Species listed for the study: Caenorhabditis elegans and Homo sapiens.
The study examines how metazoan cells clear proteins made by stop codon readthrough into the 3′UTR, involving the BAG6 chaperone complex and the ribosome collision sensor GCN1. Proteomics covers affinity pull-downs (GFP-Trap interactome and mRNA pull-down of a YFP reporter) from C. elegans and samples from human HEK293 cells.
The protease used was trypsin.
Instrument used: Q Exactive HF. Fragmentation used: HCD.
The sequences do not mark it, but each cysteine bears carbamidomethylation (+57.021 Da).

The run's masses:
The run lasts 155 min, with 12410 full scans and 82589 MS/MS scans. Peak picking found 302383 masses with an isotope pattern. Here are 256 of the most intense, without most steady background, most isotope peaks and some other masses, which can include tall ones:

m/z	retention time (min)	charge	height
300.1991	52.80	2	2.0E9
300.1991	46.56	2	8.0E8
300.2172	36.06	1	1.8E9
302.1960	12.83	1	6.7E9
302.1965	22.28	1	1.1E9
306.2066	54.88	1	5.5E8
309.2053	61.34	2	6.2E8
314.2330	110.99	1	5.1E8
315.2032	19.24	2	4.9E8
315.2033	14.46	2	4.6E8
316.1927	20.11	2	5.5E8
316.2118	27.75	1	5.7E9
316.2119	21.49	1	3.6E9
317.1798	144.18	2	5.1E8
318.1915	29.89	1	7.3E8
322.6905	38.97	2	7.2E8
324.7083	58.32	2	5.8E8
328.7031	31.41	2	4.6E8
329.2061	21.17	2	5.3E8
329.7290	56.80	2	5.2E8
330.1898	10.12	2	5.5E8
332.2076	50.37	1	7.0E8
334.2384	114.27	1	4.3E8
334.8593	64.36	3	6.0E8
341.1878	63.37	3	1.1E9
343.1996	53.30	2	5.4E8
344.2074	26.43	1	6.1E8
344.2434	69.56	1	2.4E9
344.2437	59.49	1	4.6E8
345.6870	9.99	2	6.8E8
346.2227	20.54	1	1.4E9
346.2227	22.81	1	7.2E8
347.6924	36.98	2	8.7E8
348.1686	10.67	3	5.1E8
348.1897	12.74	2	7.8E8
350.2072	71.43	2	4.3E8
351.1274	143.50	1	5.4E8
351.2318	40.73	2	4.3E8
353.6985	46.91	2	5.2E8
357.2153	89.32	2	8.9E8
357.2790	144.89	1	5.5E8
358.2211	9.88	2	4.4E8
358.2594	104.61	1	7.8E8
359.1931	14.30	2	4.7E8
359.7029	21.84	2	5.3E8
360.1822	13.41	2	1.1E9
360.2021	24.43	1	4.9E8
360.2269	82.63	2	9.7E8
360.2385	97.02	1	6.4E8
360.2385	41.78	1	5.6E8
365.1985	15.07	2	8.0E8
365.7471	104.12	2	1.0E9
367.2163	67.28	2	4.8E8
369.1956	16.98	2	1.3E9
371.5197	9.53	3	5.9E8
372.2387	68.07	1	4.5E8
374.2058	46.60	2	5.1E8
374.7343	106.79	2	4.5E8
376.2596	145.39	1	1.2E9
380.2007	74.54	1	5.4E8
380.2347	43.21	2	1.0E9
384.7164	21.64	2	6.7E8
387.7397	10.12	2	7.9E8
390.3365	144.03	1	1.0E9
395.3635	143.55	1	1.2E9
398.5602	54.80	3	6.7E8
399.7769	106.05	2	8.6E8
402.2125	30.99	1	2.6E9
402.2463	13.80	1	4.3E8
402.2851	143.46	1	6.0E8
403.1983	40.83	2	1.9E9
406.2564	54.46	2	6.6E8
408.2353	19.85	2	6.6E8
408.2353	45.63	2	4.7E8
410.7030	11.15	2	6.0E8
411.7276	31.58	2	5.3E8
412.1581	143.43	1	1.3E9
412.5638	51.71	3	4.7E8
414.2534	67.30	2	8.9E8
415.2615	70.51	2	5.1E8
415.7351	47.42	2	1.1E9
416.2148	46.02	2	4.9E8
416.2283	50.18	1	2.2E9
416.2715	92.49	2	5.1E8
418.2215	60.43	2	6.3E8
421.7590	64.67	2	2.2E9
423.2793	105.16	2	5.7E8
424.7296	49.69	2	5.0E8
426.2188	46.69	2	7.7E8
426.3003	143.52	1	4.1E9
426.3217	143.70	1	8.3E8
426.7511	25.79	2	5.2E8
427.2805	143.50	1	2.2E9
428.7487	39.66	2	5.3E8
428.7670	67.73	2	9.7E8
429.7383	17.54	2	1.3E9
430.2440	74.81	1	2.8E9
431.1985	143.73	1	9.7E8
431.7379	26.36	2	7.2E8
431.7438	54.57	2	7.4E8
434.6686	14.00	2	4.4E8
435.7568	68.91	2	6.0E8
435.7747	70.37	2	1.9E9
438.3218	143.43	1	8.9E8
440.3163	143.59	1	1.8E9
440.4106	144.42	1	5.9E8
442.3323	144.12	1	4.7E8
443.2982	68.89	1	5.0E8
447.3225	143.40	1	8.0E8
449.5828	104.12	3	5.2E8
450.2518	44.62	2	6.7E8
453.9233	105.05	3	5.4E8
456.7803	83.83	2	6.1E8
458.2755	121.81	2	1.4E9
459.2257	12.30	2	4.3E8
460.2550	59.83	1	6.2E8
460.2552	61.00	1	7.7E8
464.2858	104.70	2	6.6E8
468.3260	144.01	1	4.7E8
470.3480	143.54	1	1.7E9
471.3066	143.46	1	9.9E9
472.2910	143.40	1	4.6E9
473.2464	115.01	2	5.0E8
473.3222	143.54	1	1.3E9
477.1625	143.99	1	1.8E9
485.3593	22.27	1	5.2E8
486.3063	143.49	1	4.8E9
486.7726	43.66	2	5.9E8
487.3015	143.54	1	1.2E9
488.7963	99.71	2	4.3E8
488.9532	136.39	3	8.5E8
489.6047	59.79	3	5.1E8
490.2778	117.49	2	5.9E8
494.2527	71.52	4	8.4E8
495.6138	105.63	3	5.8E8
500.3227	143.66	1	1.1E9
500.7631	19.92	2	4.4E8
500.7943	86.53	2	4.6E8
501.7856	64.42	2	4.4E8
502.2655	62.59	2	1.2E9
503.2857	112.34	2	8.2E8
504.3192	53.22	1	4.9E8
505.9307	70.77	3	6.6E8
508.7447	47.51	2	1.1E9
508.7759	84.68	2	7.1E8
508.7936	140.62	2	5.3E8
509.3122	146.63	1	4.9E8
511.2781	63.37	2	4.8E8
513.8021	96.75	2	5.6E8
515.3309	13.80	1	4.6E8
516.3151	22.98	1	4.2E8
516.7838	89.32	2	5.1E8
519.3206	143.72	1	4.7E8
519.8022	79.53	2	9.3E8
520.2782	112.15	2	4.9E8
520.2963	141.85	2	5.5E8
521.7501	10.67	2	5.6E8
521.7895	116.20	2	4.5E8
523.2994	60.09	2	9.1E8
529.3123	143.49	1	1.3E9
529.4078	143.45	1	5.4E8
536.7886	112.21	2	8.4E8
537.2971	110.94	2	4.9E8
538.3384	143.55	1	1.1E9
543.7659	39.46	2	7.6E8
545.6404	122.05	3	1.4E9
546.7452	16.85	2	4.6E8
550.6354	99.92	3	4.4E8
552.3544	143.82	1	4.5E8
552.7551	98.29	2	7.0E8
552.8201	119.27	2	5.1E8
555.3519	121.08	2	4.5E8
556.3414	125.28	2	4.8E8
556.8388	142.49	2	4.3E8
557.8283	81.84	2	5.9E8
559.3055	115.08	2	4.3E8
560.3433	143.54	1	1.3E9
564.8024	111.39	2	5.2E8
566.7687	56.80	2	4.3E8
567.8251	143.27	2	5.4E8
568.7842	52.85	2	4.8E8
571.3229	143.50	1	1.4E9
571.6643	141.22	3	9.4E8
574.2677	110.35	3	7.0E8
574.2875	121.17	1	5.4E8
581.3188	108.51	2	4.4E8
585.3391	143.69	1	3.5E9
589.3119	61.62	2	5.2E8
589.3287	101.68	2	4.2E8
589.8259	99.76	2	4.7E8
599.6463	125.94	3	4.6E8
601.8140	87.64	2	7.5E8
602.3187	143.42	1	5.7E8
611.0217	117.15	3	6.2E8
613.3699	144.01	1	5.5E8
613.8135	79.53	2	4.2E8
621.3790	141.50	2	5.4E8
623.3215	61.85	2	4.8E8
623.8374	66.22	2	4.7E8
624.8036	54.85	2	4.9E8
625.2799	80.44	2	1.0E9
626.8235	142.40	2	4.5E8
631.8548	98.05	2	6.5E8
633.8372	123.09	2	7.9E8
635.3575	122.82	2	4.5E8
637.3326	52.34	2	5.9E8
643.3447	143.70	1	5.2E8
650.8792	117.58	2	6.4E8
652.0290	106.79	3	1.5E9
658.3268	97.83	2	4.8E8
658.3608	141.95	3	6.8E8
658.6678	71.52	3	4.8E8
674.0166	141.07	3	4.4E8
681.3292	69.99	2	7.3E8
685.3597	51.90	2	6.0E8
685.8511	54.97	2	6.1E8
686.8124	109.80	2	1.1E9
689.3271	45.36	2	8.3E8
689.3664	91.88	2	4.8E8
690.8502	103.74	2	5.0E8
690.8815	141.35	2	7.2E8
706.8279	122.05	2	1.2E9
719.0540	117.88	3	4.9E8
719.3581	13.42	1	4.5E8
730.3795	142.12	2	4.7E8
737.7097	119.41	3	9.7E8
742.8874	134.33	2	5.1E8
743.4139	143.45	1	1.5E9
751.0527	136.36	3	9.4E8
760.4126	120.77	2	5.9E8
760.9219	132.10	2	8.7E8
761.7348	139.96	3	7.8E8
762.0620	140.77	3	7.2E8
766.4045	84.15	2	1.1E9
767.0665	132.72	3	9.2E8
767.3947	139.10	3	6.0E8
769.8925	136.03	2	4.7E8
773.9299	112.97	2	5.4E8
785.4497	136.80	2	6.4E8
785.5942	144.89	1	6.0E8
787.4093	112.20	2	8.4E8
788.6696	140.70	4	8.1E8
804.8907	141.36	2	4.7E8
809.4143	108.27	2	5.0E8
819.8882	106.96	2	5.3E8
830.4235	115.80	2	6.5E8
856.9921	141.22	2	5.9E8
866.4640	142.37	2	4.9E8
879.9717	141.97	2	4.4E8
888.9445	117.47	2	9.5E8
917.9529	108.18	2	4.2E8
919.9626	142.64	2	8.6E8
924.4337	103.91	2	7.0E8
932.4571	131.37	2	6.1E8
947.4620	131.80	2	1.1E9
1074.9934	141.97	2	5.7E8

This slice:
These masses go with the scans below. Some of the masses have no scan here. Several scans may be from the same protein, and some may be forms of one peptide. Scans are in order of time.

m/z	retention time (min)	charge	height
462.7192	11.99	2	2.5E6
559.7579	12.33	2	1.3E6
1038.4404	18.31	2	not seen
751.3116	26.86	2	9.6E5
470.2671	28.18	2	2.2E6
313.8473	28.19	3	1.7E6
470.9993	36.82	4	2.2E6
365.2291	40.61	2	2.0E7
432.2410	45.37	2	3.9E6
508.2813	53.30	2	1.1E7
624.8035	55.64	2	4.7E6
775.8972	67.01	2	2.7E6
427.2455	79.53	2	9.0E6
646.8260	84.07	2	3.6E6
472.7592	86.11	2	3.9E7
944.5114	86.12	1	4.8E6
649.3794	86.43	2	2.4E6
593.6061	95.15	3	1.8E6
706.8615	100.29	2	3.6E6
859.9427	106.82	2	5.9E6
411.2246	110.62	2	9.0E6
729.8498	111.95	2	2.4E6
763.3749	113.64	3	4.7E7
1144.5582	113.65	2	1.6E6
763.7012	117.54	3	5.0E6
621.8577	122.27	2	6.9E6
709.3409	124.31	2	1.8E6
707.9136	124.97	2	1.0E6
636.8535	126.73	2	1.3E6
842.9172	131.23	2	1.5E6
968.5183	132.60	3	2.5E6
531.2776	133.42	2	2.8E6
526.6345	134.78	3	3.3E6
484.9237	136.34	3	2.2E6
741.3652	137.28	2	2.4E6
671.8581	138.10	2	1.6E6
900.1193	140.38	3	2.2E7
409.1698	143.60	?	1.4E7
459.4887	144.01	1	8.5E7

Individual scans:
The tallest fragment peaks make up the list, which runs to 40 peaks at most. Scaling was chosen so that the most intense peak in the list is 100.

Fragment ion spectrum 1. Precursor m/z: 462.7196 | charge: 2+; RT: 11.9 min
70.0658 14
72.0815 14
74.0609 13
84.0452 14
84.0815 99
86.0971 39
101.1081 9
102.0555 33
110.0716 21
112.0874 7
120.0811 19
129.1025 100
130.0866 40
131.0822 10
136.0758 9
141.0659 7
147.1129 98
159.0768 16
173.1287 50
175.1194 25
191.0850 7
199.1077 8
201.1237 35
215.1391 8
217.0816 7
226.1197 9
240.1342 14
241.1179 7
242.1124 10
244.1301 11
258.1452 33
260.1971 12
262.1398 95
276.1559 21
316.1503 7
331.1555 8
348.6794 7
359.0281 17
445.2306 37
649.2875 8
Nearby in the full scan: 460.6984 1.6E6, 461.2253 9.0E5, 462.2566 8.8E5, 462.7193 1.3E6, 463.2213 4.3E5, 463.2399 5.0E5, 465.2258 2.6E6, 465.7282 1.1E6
Best candidate: KEEFDEK
Chance of being right: 0.70
Not ruled out: none in contention
Peak assignments: 147.11 = y1, 276.16 = y2, 258.15 = b2, 649.29 = b5, 129.10 = y1-H2O, 130.09 = y1-NH3, 240.13 = b2-H2O, 241.12 = b2-NH3, 101.11 = a1, 84.05 = immonium E-H2O, 84.08 = immonium K-NH3, 102.06 = immonium E, 120.08 = immonium F

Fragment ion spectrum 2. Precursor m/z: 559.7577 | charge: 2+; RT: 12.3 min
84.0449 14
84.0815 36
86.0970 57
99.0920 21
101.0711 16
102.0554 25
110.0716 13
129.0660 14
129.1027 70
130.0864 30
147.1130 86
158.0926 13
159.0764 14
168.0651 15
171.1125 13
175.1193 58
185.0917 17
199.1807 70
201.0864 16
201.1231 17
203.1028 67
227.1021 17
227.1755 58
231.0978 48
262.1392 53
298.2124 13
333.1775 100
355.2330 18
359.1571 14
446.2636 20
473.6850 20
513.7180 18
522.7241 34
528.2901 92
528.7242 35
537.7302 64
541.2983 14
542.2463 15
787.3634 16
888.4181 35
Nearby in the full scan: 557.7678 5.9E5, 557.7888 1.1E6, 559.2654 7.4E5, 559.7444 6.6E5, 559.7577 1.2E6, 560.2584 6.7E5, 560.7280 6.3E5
Best candidate: TETSGDPNAAR
Chance of being right: 0.90
Not ruled out: none in contention
Peak assignments: 175.12 = y1, 528.29 = y5, 787.36 = y8, 888.42 = y9, 231.10 = b2, 158.09 = y1-NH3, 203.10 = a2, 84.04 = immonium E-H2O, 102.06 = immonium E

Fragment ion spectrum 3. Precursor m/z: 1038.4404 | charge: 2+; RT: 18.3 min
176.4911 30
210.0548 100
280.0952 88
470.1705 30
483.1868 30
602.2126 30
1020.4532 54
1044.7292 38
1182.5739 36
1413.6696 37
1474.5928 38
Best candidate: KTEADSTSGTTGEGATSSQM(+15.99)N
Chance of being right: 0.60
Not ruled out: none in contention
Peak assignments: 280.10 = y2

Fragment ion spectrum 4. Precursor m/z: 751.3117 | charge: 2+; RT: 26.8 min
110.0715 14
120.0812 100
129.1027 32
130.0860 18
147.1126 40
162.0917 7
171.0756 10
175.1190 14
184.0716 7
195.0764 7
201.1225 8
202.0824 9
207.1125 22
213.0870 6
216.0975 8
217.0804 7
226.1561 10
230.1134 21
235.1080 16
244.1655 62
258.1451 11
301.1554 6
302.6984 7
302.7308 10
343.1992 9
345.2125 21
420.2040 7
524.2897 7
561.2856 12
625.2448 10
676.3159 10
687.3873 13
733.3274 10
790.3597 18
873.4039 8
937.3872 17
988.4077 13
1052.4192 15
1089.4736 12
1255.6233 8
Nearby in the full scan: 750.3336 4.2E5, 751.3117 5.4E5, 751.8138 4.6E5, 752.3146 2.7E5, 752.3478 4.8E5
Best candidate: FSNTDM(+15.99)NDSETPK
Chance of being right: 0.99
Not ruled out: none in contention
Peak assignments: 147.11 = y1, 244.17 = y2, 345.21 = y3, 561.29 = y5, 676.32 = y6, 790.36 = y7, 937.39 = y8, 1052.42 = y9, 235.11 = b2, 129.10 = y1-H2O, 130.09 = y1-NH3, 226.16 = y2-H2O, 1089.47 = y10-CH4SO, 625.24 = y11-H2O^2+, 207.11 = a2, 184.07 = internal SN-H2O, 202.08 = internal SN, 216.10 = internal NT, 217.08 = internal TD, 120.08 = immonium F

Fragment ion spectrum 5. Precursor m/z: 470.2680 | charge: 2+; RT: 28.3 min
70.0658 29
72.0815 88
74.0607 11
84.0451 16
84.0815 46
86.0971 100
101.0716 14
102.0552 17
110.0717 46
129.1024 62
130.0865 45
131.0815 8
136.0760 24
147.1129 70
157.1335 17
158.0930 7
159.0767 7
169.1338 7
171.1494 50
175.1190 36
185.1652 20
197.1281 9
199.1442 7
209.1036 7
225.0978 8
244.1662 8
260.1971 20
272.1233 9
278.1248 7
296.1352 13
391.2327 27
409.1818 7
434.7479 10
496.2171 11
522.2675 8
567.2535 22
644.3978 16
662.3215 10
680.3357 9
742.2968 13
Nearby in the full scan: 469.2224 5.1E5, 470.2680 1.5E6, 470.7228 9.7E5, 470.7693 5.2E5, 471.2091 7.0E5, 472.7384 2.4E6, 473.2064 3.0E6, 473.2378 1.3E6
Best candidate: ASHAEALLK
Chance of being right: 0.99
Not ruled out: none in contention
Peak assignments: 147.11 = y1, 260.20 = y2, 644.40 = y6, 391.23 = y7^2+, 434.75 = y8^2+, 159.08 = b2, 296.14 = b3, 496.22 = b5, 567.25 = b6, 680.34 = b7, 129.10 = y1-H2O, 130.09 = y1-NH3, 278.12 = b3-H2O, 662.32 = b7-H2O, 131.08 = a2, 209.10 = internal HA, 225.10 = internal SH, 272.12 = internal AEA, 409.18 = internal HAEA, 84.05 = immonium E-H2O, 84.08 = immonium K-NH3, 86.10 = immonium L/I, 102.06 = immonium E, 110.07 = immonium H

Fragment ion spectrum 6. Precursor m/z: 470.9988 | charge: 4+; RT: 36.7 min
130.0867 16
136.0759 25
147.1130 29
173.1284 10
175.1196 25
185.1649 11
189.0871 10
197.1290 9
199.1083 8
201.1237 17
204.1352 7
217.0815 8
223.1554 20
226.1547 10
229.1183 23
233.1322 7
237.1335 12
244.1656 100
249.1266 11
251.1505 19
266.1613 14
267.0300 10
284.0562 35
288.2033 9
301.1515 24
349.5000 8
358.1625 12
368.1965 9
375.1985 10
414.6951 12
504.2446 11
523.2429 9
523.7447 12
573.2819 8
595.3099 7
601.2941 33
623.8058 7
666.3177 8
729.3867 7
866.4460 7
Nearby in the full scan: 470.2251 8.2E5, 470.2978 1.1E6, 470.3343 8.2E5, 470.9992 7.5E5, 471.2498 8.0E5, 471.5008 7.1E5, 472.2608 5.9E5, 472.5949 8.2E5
Best candidate: HLQTADLHVHKPEAER
Chance of being right: 0.99
Not ruled out: none in contention
Peak assignments: 175.12 = y1, 375.20 = y3, 504.24 = y4, 601.29 = y5, 301.15 = y5^2+, 729.39 = y6, 866.45 = y7, 368.20 = y9^3+, 251.15 = b2, 666.32 = b6, 223.16 = a2

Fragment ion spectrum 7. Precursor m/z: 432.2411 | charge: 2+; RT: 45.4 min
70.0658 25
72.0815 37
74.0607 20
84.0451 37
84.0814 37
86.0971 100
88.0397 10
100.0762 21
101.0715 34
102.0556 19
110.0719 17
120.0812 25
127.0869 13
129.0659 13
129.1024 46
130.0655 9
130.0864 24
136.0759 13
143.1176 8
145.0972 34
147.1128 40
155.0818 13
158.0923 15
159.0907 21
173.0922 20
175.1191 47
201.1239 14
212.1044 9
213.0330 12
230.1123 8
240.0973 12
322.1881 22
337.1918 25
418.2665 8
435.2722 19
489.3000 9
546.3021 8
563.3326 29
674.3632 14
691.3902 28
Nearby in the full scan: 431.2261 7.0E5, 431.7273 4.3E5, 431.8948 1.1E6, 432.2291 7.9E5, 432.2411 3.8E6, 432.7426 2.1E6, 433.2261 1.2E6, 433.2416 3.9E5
Best candidate: ATQQLFR
Chance of being right: 0.99
Not ruled out: none in contention
Peak assignments: 175.12 = y1, 322.19 = y2, 435.27 = y3, 563.33 = y4, 691.39 = y5, 173.09 = b2, 158.09 = y1-NH3, 546.30 = y4-NH3, 674.36 = y5-NH3, 155.08 = b2-H2O, 145.10 = a2, 212.10 = internal TQ-H2O, 230.11 = internal TQ, 74.06 = immonium T, 84.05 = immonium Q-NH3, 86.10 = immonium L/I, 101.07 = immonium Q, 120.08 = immonium F

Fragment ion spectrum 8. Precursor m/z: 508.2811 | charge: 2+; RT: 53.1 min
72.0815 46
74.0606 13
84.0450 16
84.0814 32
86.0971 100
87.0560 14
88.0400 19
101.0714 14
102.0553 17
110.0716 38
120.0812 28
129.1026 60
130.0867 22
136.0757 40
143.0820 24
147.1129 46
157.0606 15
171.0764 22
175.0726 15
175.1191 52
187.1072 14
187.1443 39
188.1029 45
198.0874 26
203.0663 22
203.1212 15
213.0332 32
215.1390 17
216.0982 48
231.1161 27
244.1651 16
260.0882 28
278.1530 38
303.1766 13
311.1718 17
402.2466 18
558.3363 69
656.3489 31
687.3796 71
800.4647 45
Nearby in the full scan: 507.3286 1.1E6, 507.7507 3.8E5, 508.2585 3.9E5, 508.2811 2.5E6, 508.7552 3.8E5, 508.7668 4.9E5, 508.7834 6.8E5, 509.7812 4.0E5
Best candidate: NTLEGVVQR
Chance of being right: 0.99
Not ruled out: none in contention
Peak assignments: 175.12 = y1, 303.18 = y2, 402.25 = y3, 558.34 = y5, 687.38 = y6, 800.46 = y7, 216.10 = b2, 198.09 = b2-H2O, 311.17 = b3-H2O, 87.06 = a1, 188.10 = a2, 187.14 = internal TL-CO, 215.14 = internal TL, 72.08 = immonium V, 74.06 = immonium T, 84.05 = immonium E-H2O, 86.10 = immonium L/I, 101.07 = immonium Q, 102.06 = immonium E

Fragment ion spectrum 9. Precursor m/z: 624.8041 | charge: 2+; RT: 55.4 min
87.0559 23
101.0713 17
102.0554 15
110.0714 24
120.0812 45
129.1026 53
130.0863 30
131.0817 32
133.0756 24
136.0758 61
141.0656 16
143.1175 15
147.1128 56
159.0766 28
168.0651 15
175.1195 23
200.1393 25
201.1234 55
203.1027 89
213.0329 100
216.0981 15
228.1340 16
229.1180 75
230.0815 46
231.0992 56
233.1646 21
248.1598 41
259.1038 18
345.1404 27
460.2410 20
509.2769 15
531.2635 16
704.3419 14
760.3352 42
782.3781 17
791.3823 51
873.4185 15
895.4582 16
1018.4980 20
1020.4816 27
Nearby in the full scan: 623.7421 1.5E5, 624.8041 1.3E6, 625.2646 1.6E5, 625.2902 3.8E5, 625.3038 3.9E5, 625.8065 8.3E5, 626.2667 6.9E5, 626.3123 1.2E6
Best candidate: TENLSEEDALK
Chance of being right: 0.99
Not ruled out: none in contention
Peak assignments: 147.11 = y1, 704.34 = y6, 791.38 = y7, 1018.50 = y9, 231.10 = b2, 345.14 = b3, 129.10 = y1-H2O, 130.09 = y1-NH3, 203.10 = a2, 87.06 = immonium N, 102.06 = immonium E
Probably co-isolated: VEFINDQNNR, 2+, precursor 624.80. Ions: 175.12 = y1, 229.12 = b2, 531.26 = y4, 760.34 = y6, 873.42 = y7, 1020.48 = y8

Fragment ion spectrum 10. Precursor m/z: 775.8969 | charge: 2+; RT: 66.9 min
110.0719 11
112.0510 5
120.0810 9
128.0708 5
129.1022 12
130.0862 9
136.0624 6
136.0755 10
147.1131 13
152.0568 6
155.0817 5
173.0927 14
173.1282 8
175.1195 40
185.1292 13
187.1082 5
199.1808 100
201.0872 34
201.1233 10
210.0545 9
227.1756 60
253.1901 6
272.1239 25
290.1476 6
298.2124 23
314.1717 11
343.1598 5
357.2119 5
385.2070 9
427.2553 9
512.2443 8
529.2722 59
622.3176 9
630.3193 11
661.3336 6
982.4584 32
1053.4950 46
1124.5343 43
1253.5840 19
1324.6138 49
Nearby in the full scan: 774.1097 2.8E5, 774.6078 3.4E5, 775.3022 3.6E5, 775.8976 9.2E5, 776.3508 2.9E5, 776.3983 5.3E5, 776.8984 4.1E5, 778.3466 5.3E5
Best candidate: IIAEAAN(-17.03)GPTTPAADR
Chance of being right: 0.70
Not ruled out: none in contention
Peak assignments: 175.12 = y1, 290.15 = y2, 529.27 = y5, 630.32 = y6, 982.46 = y10, 1053.50 = y11, 1124.53 = y12, 1253.58 = y13, 1324.61 = y14, 227.18 = b2, 298.21 = b3, 427.26 = b4, 512.24 = y5-NH3, 199.18 = a2, 155.08 = internal GP, 173.09 = internal AE-CO, 185.13 = internal IA, 201.09 = internal AE, 272.12 = internal AEA, 314.17 = internal IAE, 343.16 = internal AEAA, 385.21 = internal IAEA

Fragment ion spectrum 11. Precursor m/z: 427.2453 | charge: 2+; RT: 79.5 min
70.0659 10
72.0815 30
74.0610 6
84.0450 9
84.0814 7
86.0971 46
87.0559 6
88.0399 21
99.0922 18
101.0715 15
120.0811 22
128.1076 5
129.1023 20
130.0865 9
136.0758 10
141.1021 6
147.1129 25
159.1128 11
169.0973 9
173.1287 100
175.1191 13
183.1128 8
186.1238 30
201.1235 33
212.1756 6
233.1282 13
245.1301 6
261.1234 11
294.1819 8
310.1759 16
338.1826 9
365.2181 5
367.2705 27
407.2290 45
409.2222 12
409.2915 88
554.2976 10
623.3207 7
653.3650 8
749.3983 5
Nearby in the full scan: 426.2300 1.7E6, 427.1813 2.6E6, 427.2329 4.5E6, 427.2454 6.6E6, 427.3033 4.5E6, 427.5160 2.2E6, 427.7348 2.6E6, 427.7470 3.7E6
Best candidate: TVVFPYK
Chance of being right: 0.99
Not ruled out: none in contention
Peak assignments: 147.11 = y1, 310.18 = y2, 407.23 = y3, 554.30 = y4, 653.37 = y5, 201.12 = b2, 129.10 = y1-H2O, 130.09 = y1-NH3, 183.11 = b2-H2O, 74.06 = a1, 173.13 = a2, 233.13 = internal PY-CO, 245.13 = internal FP, 261.12 = internal PY, 70.07 = immonium P, 72.08 = immonium V, 84.08 = immonium K-NH3, 120.08 = immonium F, 136.08 = immonium Y

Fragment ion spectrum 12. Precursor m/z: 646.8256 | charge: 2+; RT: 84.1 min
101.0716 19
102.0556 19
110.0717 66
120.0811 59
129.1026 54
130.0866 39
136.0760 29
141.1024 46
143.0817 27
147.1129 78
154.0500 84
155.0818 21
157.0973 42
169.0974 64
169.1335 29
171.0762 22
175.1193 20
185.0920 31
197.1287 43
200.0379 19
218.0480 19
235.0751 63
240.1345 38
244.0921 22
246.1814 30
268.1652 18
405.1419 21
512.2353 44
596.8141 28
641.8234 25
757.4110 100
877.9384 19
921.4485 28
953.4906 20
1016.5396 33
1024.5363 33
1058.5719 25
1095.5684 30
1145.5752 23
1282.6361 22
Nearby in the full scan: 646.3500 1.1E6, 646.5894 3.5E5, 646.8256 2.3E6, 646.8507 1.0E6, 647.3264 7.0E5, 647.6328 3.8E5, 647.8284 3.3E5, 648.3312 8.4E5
Best candidate: SM(+15.99)TSLPEGIDVK
Chance of being right: 0.85
Not ruled out: none in contention
Peak assignments: 147.11 = y1, 246.18 = y2, 757.41 = y7, 1058.57 = y10, 235.08 = b2, 129.10 = y1-H2O, 130.09 = y1-NH3, 171.08 = b2-CH4SO, 405.14 = b4-H2O, 512.24 = internal PEGID, 102.06 = immonium E

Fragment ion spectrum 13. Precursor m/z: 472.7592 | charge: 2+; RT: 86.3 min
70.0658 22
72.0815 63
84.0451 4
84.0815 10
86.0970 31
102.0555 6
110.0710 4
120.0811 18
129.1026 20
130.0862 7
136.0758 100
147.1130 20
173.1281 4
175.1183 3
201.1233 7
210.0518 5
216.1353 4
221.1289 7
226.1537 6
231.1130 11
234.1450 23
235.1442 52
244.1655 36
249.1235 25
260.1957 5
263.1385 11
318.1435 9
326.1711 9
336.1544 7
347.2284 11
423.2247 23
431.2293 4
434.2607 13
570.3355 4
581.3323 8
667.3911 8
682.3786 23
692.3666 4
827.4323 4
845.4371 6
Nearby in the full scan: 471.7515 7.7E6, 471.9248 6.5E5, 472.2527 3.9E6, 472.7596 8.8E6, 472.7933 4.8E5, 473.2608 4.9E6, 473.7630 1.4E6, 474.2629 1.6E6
Best candidate: VYTFSLSK
Chance of being right: 0.99
Not ruled out: none in contention
Peak assignments: 147.11 = y1, 234.15 = y2, 347.23 = y3, 434.26 = y4, 581.33 = y5, 682.38 = y6, 845.44 = y7, 423.22 = y7^2+, 263.14 = b2, 129.10 = y1-H2O, 130.09 = y1-NH3, 216.14 = y2-H2O, 827.43 = y7-H2O, 235.14 = a2, 173.13 = internal SL-CO, 201.12 = internal SL, 221.13 = internal TF-CO, 231.11 = internal TF-H2O, 249.12 = internal TF, 318.14 = internal TFS-H2O, 336.15 = internal TFS, 72.08 = immonium V, 84.08 = immonium K-NH3, 86.10 = immonium L/I, 120.08 = immonium F, 136.08 = immonium Y

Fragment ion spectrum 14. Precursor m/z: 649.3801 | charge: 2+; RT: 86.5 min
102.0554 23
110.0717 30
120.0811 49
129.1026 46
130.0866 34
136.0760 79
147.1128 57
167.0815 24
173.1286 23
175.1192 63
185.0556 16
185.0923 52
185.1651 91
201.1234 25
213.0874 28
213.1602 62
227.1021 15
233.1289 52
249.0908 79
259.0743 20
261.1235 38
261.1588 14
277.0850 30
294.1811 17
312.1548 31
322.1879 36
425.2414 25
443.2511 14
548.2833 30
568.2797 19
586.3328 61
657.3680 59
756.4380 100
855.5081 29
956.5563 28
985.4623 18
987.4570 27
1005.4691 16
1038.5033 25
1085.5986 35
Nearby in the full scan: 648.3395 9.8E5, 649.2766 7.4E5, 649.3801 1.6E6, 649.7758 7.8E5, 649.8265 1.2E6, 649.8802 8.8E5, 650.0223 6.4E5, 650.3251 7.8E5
Best candidate: LVETVVAPVSGAR
Chance of being right: 0.99
Not ruled out: none in contention
Peak assignments: 175.12 = y1, 586.33 = y6, 657.37 = y7, 756.44 = y8, 855.51 = y9, 956.56 = y10, 1085.60 = y11, 213.16 = b2, 443.25 = b4, 425.24 = b4-H2O, 185.17 = a2, 102.06 = immonium E

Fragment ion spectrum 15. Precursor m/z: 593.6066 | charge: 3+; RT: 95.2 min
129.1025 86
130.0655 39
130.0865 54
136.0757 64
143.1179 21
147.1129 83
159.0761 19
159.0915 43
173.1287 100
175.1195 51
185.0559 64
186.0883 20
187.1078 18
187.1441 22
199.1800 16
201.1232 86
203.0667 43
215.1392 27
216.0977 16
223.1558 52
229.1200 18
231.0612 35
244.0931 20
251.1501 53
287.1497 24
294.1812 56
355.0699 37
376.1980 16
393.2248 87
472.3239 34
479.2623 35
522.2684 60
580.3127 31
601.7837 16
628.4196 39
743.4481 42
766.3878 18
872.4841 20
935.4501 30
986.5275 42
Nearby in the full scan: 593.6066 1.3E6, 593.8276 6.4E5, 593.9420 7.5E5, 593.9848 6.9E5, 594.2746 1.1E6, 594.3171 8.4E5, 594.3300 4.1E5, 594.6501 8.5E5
Best candidate: DDITNHTTDWTGQFK
Chance of being right: 0.90
Not ruled out: none in contention
Peak assignments: 147.11 = y1, 294.18 = y2, 479.26 = y4, 580.31 = y5, 766.39 = y6, 231.06 = b2, 129.10 = y1-H2O, 130.09 = y1-NH3, 601.78 = y10-H2O^2+, 203.07 = a2, 159.09 = immonium W

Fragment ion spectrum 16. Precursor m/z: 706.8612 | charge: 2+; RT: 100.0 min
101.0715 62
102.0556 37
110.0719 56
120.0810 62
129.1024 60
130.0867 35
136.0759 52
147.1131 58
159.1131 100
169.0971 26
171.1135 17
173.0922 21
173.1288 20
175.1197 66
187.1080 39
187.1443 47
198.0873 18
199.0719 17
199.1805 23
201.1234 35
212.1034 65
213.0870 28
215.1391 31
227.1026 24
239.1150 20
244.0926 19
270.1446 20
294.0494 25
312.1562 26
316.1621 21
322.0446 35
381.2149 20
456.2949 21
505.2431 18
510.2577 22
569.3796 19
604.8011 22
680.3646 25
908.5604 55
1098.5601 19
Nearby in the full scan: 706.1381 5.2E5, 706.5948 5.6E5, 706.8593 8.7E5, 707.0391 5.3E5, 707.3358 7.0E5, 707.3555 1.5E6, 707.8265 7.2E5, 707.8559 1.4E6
Best candidate: SVQSAM(+15.99)LGIESFK
Chance of being right: 0.99
Not ruled out: none in contention
Peak assignments: 147.11 = y1, 381.21 = y3, 510.26 = y4, 680.36 = y6, 1098.56 = y10, 187.11 = b2, 129.10 = y1-H2O, 130.09 = y1-NH3, 604.80 = y11-H2O^2+, 169.10 = b2-H2O, 159.11 = a2, 101.07 = immonium Q, 102.06 = immonium E, 120.08 = immonium F

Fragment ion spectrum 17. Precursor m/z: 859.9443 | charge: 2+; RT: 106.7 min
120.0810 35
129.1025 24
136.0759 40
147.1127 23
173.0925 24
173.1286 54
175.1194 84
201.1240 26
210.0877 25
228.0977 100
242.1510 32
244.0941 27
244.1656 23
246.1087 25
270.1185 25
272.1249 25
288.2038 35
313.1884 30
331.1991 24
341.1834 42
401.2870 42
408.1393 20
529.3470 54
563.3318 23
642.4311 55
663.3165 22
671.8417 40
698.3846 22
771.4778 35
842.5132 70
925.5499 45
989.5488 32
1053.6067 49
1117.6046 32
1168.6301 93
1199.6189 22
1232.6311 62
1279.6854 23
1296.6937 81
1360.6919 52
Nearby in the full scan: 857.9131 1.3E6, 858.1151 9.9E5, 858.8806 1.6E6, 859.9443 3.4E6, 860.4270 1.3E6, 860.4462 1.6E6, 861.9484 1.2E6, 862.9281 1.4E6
Best candidate: GTSIQDQM(+15.99)AEIQLIR
Chance of being right: 0.99
Not ruled out: none in contention
Peak assignments: 175.12 = y1, 288.20 = y2, 401.29 = y3, 529.35 = y4, 642.43 = y5, 771.48 = y6, 842.51 = y7, 989.55 = y8, 1117.60 = y9, 1232.63 = y10, 1360.69 = y11, 246.11 = b3, 925.55 = y8-CH4SO, 1053.61 = y9-CH4SO, 1168.63 = y10-CH4SO, 1296.69 = y11-CH4SO, 671.84 = y11-H2O^2+, 228.10 = b3-H2O, 341.18 = b4-H2O, 173.13 = internal SI-CO, 201.12 = internal SI, 242.15 = internal IQ, 244.09 = internal QD

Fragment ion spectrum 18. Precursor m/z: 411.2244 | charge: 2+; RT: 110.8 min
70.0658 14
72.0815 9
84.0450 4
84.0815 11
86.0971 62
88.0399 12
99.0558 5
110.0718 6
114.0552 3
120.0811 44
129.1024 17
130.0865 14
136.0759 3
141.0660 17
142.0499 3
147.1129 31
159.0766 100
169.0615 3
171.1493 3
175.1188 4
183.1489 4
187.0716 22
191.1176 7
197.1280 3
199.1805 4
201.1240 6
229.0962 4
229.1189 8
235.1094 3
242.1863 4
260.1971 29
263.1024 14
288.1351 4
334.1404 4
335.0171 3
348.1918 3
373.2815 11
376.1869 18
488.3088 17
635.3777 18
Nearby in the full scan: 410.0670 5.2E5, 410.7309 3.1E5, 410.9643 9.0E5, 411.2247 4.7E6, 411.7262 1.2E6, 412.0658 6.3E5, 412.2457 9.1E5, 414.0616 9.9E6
Best candidate: DAFDILK
Chance of being right: 0.99
Not ruled out: none in contention
Peak assignments: 147.11 = y1, 260.20 = y2, 373.28 = y3, 488.31 = y4, 635.38 = y5, 187.07 = b2, 334.14 = b3, 129.10 = y1-H2O, 130.09 = y1-NH3, 242.19 = y2-H2O, 169.06 = b2-H2O, 88.04 = a1, 159.08 = a2, 201.12 = internal DI-CO, 229.12 = internal DI, 235.11 = internal FD-CO, 263.10 = internal FD, 376.19 = internal FDI, 84.08 = immonium K-NH3, 86.10 = immonium L/I, 120.08 = immonium F

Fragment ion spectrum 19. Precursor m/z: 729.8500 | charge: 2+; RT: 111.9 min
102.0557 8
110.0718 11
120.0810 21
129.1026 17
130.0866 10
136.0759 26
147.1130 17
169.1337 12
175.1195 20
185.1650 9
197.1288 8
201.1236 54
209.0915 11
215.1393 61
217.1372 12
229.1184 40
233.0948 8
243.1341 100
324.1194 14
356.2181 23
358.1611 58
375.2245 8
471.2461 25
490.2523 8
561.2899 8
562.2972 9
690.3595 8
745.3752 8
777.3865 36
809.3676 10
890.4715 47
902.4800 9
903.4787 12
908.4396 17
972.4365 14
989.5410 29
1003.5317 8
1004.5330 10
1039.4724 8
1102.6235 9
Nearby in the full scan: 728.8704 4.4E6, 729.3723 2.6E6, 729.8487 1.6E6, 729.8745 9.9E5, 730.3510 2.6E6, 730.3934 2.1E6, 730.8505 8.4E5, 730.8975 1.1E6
Best candidate: IELMYTM(+15.99)ADLDK
Chance of being right: 0.99
Not ruled out: none in contention
Peak assignments: 147.11 = y1, 375.22 = y3, 490.25 = y4, 561.29 = y5, 809.37 = y7, 972.44 = y8, 243.13 = b2, 356.22 = b3, 129.10 = y1-H2O, 130.09 = y1-NH3, 745.38 = y7-CH4SO, 908.44 = y8-CH4SO, 1039.47 = y9-CH4SO, 215.14 = a2, 102.06 = immonium E, 136.08 = immonium Y

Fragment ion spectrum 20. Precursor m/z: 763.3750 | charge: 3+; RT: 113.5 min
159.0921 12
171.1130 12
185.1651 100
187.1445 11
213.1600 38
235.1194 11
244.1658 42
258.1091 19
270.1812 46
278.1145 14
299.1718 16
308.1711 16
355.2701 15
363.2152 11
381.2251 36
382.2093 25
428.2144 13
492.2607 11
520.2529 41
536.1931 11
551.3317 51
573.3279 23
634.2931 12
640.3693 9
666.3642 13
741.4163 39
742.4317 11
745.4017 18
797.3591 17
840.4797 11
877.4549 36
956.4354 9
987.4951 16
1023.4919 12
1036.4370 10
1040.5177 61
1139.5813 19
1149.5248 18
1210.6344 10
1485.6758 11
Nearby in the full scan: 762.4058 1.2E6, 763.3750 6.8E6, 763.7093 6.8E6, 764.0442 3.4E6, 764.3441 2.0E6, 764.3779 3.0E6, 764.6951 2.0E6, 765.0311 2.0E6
Best candidate: VIGIQEYDCAVYNPDGIHPK
Chance of being right: 0.99
Not ruled out: none in contention
Peak assignments: 244.17 = y2, 381.23 = y3, 551.33 = y5, 666.36 = y6, 382.21 = y7^2+, 877.45 = y8, 1040.52 = y9, 1139.58 = y10, 1210.63 = y11, 1485.68 = y13, 213.16 = b2, 270.18 = b3, 640.37 = b6, 1149.52 = b10, 363.22 = y3-H2O, 745.40 = y7-H2O, 1023.49 = y9-NH3, 185.17 = a2, 171.11 = internal IG, 235.12 = internal HP, 258.11 = internal QE, 278.11 = internal YN, 299.17 = internal GIQ, 308.17 = internal GIH, 428.21 = internal GIQE, 520.25 = internal PDGIH

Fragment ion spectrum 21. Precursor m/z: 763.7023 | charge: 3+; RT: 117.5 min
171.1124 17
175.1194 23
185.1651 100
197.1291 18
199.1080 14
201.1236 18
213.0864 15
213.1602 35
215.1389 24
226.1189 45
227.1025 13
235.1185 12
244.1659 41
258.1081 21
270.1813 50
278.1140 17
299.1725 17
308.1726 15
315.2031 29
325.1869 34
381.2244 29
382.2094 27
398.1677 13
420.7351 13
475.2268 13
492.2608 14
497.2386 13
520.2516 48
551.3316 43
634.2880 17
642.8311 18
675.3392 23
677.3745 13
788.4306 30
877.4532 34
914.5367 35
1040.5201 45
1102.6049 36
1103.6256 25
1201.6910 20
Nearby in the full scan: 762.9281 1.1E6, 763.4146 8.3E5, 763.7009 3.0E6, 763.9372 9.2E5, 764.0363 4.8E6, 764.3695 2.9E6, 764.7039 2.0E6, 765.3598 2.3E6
Compared with scan 20, this peptide measures about 0.98 Da heavier. Shared peaks include that scan's b2, b3, y2, y3, y5, y7^2+, y8 and y9.
Best candidate: VIGIQ(+0.98)EYDCAVYNPDGIHPK
Chance of being right: 0.75
Not ruled out: none in contention
Peak assignments: 244.17 = y2, 381.22 = y3, 551.33 = y5, 382.21 = y7^2+, 877.45 = y8, 1040.52 = y9, 213.16 = b2, 270.18 = b3, 185.17 = a2, 308.17 = internal GIH, 520.25 = internal PDGIH

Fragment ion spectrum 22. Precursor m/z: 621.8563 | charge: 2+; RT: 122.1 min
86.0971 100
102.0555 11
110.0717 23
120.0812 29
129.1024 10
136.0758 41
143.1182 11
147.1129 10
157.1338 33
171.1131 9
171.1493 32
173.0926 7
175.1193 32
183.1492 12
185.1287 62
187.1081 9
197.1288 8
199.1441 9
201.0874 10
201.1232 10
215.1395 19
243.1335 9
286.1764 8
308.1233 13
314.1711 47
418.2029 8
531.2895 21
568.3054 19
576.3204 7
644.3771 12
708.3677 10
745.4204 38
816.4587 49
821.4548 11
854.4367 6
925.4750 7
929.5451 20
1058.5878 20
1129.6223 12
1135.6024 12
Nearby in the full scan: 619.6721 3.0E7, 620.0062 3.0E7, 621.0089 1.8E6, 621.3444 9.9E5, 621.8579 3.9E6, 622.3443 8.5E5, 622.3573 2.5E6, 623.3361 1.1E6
Best candidate: IAEIATILNER
Chance of being right: 0.99
Not ruled out: none in contention
Peak assignments: 175.12 = y1, 418.20 = y3, 531.29 = y4, 644.38 = y5, 745.42 = y6, 816.46 = y7, 929.55 = y8, 1058.59 = y9, 1129.62 = y10, 185.13 = b2, 314.17 = b3, 157.13 = a2, 286.18 = a3, 173.09 = internal AT, 197.13 = internal TI-H2O, 201.09 = internal AE, 215.14 = internal TI, 243.13 = internal EI, 86.10 = immonium L/I, 102.06 = immonium E

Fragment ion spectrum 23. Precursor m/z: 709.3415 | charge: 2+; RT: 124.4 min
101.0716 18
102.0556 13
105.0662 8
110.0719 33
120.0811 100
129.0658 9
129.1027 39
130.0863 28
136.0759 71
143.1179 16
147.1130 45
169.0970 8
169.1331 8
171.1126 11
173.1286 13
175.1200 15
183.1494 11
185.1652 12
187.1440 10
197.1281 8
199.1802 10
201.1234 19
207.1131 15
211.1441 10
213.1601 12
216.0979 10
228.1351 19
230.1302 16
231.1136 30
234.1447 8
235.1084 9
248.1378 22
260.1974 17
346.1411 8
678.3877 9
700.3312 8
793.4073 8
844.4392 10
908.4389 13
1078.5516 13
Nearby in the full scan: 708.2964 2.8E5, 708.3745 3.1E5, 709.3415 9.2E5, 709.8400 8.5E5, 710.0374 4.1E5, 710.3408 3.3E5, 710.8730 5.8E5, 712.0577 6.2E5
Best candidate: QFSFDDTM(+15.99)GILK
Chance of being right: 0.90
Not ruled out: none in contention
Peak assignments: 147.11 = y1, 260.20 = y2, 678.39 = y6, 793.41 = y7, 908.44 = y8, 129.10 = y1-H2O, 130.09 = y1-NH3, 844.44 = y8-CH4SO, 346.14 = b3-NH3, 101.07 = a1, 248.14 = a2, 700.33 = p-H2O^2+, 120.08 = immonium F

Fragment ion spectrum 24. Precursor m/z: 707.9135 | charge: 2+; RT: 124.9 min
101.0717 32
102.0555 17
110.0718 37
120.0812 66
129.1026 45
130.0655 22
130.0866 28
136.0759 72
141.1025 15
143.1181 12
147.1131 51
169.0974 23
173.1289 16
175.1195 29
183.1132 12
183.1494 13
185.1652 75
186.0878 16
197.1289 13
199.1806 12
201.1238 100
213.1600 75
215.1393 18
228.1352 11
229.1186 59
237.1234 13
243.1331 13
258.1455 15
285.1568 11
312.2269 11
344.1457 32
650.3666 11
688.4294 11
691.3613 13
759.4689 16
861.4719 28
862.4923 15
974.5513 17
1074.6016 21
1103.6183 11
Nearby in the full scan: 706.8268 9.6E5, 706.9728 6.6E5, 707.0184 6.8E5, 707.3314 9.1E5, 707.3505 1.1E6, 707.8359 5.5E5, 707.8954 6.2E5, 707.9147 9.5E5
Best candidate: IVVELGIEQSISK
Chance of being right: 0.99
Not ruled out: none in contention
Peak assignments: 147.11 = y1, 691.36 = y6, 861.47 = y8, 974.55 = y9, 213.16 = b2, 312.23 = b3, 129.10 = y1-H2O, 130.09 = y1-NH3, 185.17 = a2, 101.07 = immonium Q, 102.06 = immonium E

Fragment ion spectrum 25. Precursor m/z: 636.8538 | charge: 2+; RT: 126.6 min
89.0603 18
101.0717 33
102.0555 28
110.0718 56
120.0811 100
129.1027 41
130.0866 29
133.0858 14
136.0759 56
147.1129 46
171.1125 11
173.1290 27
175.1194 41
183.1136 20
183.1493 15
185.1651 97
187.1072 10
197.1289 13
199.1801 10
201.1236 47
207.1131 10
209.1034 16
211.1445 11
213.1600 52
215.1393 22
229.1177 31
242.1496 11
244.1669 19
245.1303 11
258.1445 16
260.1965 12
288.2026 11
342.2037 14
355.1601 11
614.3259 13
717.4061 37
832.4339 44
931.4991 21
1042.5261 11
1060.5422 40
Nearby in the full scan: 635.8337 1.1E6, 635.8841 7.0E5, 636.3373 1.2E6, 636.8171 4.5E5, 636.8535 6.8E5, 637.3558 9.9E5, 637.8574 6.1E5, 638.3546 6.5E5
Best candidate: LVEVDGSVWLR
Chance of being right: 0.99
Not ruled out: none in contention
Peak assignments: 175.12 = y1, 288.20 = y2, 717.41 = y6, 832.43 = y7, 931.50 = y8, 1060.54 = y9, 213.16 = b2, 342.20 = b3, 1042.53 = y9-H2O, 185.17 = a2, 102.06 = immonium E

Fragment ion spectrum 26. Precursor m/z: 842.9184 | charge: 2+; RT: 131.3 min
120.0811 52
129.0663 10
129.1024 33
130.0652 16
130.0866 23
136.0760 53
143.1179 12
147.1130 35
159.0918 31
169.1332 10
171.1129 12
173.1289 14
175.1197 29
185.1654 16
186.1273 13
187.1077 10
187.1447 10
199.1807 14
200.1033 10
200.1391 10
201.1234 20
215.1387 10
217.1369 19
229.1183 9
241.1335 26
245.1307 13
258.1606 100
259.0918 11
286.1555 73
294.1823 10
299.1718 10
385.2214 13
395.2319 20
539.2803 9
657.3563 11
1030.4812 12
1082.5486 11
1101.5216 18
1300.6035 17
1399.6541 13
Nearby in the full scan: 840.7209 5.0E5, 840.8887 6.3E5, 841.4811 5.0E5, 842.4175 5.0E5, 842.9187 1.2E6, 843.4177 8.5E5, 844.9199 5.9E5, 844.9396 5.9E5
Best candidate: WVVAQAEEDYVTFK
Chance of being right: 0.99
Not ruled out: none in contention
Peak assignments: 147.11 = y1, 294.18 = y2, 395.23 = y3, 657.36 = y5, 1030.48 = y8, 1101.52 = y9, 1300.60 = y11, 1399.65 = y12, 286.16 = b2, 385.22 = b3, 129.10 = y1-H2O, 130.09 = y1-NH3, 258.16 = a2, 143.12 = internal VA-CO, 171.11 = internal VA, 173.13 = internal VT-CO, 200.10 = internal AQ, 201.12 = internal VT, 259.09 = internal EE, 299.17 = internal VAQ, 120.08 = immonium F, 136.08 = immonium Y, 159.09 = immonium W

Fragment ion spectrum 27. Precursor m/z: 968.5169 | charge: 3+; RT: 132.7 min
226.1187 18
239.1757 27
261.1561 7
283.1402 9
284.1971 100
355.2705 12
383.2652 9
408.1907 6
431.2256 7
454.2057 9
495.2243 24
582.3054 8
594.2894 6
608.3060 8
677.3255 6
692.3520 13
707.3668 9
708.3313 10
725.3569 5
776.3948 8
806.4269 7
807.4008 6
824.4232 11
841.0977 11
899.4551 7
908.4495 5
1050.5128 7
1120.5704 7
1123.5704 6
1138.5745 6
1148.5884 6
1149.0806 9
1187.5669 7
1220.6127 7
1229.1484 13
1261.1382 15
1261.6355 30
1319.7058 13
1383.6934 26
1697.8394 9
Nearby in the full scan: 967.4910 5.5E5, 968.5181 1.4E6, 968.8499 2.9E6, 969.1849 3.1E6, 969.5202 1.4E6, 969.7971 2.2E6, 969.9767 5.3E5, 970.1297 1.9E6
Best candidate: LAVVPQGGNTGLVGGSIPVHDEVVISM(+15.99)NK
Chance of being right: 0.90
Not ruled out: none in contention
Peak assignments: 261.16 = y2, 408.19 = y3, 495.22 = y4, 608.31 = y5, 1050.51 = y9, 1187.57 = y10, 594.29 = y10^2+, 1383.69 = y12, 692.35 = y12^2+, 1697.84 = y16, 1148.59 = y23^2+, 1261.14 = y25^2+, 284.20 = b3, 383.27 = b4, 431.23 = y4-CH4SO, 1123.57 = y10-CH4SO, 355.27 = a4, 226.12 = internal PQ, 283.14 = internal PQG, 454.21 = internal PQGGN, 677.33 = internal PVHDEV, 1149.08 = y23^2+ 13C, 1261.64 = y25^2+ 13C

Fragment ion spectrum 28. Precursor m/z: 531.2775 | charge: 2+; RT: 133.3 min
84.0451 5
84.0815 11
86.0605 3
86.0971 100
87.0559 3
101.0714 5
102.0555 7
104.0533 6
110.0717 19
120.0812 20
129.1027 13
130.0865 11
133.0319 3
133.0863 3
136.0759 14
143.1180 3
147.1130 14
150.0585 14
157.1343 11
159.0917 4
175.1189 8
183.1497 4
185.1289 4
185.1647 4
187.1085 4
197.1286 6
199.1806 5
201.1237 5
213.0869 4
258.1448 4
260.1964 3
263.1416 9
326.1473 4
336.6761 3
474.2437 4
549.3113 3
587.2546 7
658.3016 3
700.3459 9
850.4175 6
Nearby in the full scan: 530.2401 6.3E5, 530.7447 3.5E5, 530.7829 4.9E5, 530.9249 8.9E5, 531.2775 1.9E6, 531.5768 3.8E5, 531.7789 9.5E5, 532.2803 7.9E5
Best candidate: STHFNLVLM
Chance of being right: 0.75
Not ruled out: none in contention
Peak assignments: 150.06 = y1, 263.14 = y2, 326.15 = b3, 587.25 = b5, 700.35 = b6, 86.10 = immonium L/I, 87.06 = immonium N, 104.05 = immonium M, 110.07 = immonium H, 120.08 = immonium F

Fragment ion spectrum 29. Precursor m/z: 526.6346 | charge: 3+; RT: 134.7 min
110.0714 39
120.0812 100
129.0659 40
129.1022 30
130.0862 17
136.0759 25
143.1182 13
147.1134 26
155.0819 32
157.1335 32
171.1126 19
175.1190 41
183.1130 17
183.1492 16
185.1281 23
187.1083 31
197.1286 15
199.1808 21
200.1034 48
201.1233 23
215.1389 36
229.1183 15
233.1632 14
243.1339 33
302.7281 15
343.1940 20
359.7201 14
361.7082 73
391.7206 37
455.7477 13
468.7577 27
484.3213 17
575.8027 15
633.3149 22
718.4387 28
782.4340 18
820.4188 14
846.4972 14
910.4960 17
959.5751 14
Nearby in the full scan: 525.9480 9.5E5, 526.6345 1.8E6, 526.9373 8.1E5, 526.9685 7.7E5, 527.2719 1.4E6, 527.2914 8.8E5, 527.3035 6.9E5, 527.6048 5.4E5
Best candidate: GAALEILGAPHLLM(+15.99)R
Chance of being right: 0.90
Not ruled out: none in contention
Peak assignments: 175.12 = y1, 343.19 = y5^2+, 782.43 = y6, 391.72 = y6^2+, 910.50 = y8, 455.75 = y8^2+, 129.07 = b2, 200.10 = b3, 484.32 = y4-CH4SO, 718.44 = y6-CH4SO, 359.72 = y6-CH4SO^2+, 846.50 = y8-CH4SO, 959.58 = y9-CH4SO, 110.07 = immonium H

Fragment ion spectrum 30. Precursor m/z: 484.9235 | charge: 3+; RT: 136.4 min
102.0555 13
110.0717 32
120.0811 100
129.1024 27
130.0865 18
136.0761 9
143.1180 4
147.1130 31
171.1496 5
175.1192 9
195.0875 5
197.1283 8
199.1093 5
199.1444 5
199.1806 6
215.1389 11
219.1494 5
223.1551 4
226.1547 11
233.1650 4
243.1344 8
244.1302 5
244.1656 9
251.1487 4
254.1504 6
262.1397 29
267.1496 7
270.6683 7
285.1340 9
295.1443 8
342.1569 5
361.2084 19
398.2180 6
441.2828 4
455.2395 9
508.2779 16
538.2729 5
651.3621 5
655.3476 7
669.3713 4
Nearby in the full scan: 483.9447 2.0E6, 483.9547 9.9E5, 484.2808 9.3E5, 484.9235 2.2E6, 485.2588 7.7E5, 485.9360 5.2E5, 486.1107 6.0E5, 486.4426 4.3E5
Best candidate: IFHGLTEFFVDK
Chance of being right: 0.99
Not ruled out: none in contention
Peak assignments: 147.11 = y1, 262.14 = y2, 361.21 = y3, 508.28 = y4, 655.35 = y5, 398.22 = b3, 455.24 = b4, 669.37 = b6, 129.10 = y1-H2O, 130.09 = y1-NH3, 244.13 = y2-H2O, 651.36 = b6-H2O, 233.17 = a2, 195.09 = internal HG, 197.13 = internal LT-H2O, 215.14 = internal LT, 267.15 = internal FF-CO, 285.13 = internal FH, 295.14 = internal FF, 342.16 = internal FHG, 102.06 = immonium E, 110.07 = immonium H, 120.08 = immonium F

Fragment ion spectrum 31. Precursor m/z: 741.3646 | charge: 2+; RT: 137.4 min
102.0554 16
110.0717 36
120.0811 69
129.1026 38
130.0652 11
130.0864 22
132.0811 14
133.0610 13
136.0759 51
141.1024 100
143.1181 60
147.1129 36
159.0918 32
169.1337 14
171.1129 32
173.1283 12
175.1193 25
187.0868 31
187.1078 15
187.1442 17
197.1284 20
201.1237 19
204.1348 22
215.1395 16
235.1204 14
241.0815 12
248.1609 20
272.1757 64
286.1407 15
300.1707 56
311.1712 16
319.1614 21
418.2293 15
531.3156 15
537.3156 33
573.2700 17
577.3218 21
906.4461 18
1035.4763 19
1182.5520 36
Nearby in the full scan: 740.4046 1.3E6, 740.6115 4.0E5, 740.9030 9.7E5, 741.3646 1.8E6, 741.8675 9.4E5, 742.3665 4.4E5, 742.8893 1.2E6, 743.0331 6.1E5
Best candidate: LWFEDDVSLETK
Chance of being right: 0.99
Not ruled out: none in contention
Peak assignments: 147.11 = y1, 248.16 = y2, 577.32 = y5, 906.45 = y8, 1035.48 = y9, 1182.55 = y10, 300.17 = b2, 129.10 = y1-H2O, 130.09 = y1-NH3, 272.18 = a2, 102.06 = immonium E, 120.08 = immonium F, 159.09 = immonium W

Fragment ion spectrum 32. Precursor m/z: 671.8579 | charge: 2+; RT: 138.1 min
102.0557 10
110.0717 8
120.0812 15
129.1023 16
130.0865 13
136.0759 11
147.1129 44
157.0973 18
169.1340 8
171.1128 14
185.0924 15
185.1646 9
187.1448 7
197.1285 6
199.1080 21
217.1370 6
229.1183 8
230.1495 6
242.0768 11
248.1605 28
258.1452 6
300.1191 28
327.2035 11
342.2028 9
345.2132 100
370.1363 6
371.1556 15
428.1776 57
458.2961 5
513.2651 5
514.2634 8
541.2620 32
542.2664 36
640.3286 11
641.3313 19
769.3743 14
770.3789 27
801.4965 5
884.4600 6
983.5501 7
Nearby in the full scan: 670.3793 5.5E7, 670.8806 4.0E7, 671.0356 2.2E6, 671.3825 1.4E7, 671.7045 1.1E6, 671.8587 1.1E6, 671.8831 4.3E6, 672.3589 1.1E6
Best candidate: LMDPELAVDALR
Chance of being right: 0.60
Not ruled out: none in contention
Peak assignments: 983.55 = y9, 770.38 = b7, 217.14 = a2, 102.06 = immonium E

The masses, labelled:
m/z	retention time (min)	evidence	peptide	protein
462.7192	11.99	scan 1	KEEFDEK (uncertain)	Hypoxia up-regulated protein 1 (Q22515), if the peptide is right
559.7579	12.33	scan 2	TETSGDPNAAR	egl-18
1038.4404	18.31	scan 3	KTEADSTSGTTGEGATSSQM(+15.99)N (uncertain)	Domain of unknown function DX domain-containing protein (O01600), if the peptide is right
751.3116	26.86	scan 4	FSNTDM(+15.99)NDSETPK	dpy-28
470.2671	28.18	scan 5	ASHAEALLK	gcn-1
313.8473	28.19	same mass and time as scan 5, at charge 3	ASHAEALLK	gcn-1
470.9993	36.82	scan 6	HLQTADLHVHKPEAER	tomm-70
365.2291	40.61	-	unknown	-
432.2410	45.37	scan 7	ATQQLFR	gcn-1
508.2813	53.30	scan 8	NTLEGVVQR	gcn-1
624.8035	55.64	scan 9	TENLSEEDALK	gcn-1
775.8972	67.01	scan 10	IIAEAAN(-17.03)GPTTPAADR (uncertain)	gdh-1, if the peptide is right
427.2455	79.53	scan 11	TVVFPYK	Hypoxia up-regulated protein 1 (Q22515)
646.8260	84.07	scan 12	SM(+15.99)TSLPEGIDVK	gcn-1
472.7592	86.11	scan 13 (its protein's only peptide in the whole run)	VYTFSLSK	sph-1 (rests on one peptide)
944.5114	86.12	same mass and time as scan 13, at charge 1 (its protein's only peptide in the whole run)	VYTFSLSK	sph-1 (rests on one peptide)
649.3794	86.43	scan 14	LVETVVAPVSGAR	egl-18
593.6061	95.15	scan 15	DDITNHTTDWTGQFK	dhgd-1
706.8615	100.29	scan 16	SVQSAM(+15.99)LGIESFK	dhgd-1
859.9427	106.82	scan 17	GTSIQDQM(+15.99)AEIQLIR	gcn-1
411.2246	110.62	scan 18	DAFDILK	tomm-70
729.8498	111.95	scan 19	IELMYTM(+15.99)ADLDK	tomm-70
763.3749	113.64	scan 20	VIGIQEYDCAVYNPDGIHPK	gdh-1
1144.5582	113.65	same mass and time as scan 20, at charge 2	VIGIQEYDCAVYNPDGIHPK	gdh-1
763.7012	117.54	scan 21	VIGIQ(+0.98)EYDCAVYNPDGIHPK (uncertain)	gdh-1, if the peptide is right
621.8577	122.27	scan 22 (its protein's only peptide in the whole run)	IAEIATILNER	Conserved secreted protein (O44983) (rests on one peptide)
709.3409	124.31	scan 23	QFSFDDTM(+15.99)GILK	dhgd-1
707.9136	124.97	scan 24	IVVELGIEQSISK	gcn-1
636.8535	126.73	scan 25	LVEVDGSVWLR	gcn-1
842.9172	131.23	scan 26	WVVAQAEEDYVTFK	dpy-28
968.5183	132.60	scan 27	LAVVPQGGNTGLVGGSIPVHDEVVISM(+15.99)NK	dhgd-1
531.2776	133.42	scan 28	STHFNLVLM (uncertain)	tomm-70, if the peptide is right
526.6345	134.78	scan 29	GAALEILGAPHLLM(+15.99)R	gcn-1
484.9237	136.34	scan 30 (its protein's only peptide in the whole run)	IFHGLTEFFVDK	gei-8 (rests on one peptide)
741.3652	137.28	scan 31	LWFEDDVSLETK	Hypoxia up-regulated protein 1 (Q22515)
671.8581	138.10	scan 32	LMDPELAVDALR (uncertain)	dpy-28, if the peptide is right
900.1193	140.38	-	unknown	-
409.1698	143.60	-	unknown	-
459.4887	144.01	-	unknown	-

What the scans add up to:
- Scans 2 and 14: 2 peptides of Putative transcription factor egl-18 (egl-18, G5EGF4). These scans cover residues 91-103 and 255-265 of its 376 residues.
- Scans 4 and 26: 2 peptides of Condensin complex subunit 1 (dpy-28, Q9U2M1). These scans cover residues 639-652 and 1324-1336 of its 1499 residues. Scan 32 may belong here too.
- Scans 5, 7, 8, 9, 12, 17, 24, 25 and 29: 9 peptides of TOG domain-containing protein (gcn-1, B3CJ34). These scans cover residues 15-25, 455-466, 507-515, 662-672, 778-792, 1032-1038, 1070-1097 and 2596-2604 of its 2634 residues.
- Scans 6, 18 and 19: 3 peptides of Mitochondrial import receptor subunit tomm-70 (tomm-70, Q02335). These scans cover residues 299-317 and 471-486 of its 569 residues. Scan 28 may belong here too.
- Scans 11 and 31: 2 peptides of Hypoxia up-regulated protein 1 (CELE_T14G8.3, Q22515). These scans cover residues 126-132 and 711-722 of its 921 residues. Scan 1 may belong here too.
- Scans 15, 16, 23 and 27: 4 peptides of D-2-hydroxyglutarate dehydrogenase, mitochondrial (dhgd-1, G5EE46). These scans cover residues 50-64, 91-119, 123-134 and 247-259 of its 487 residues.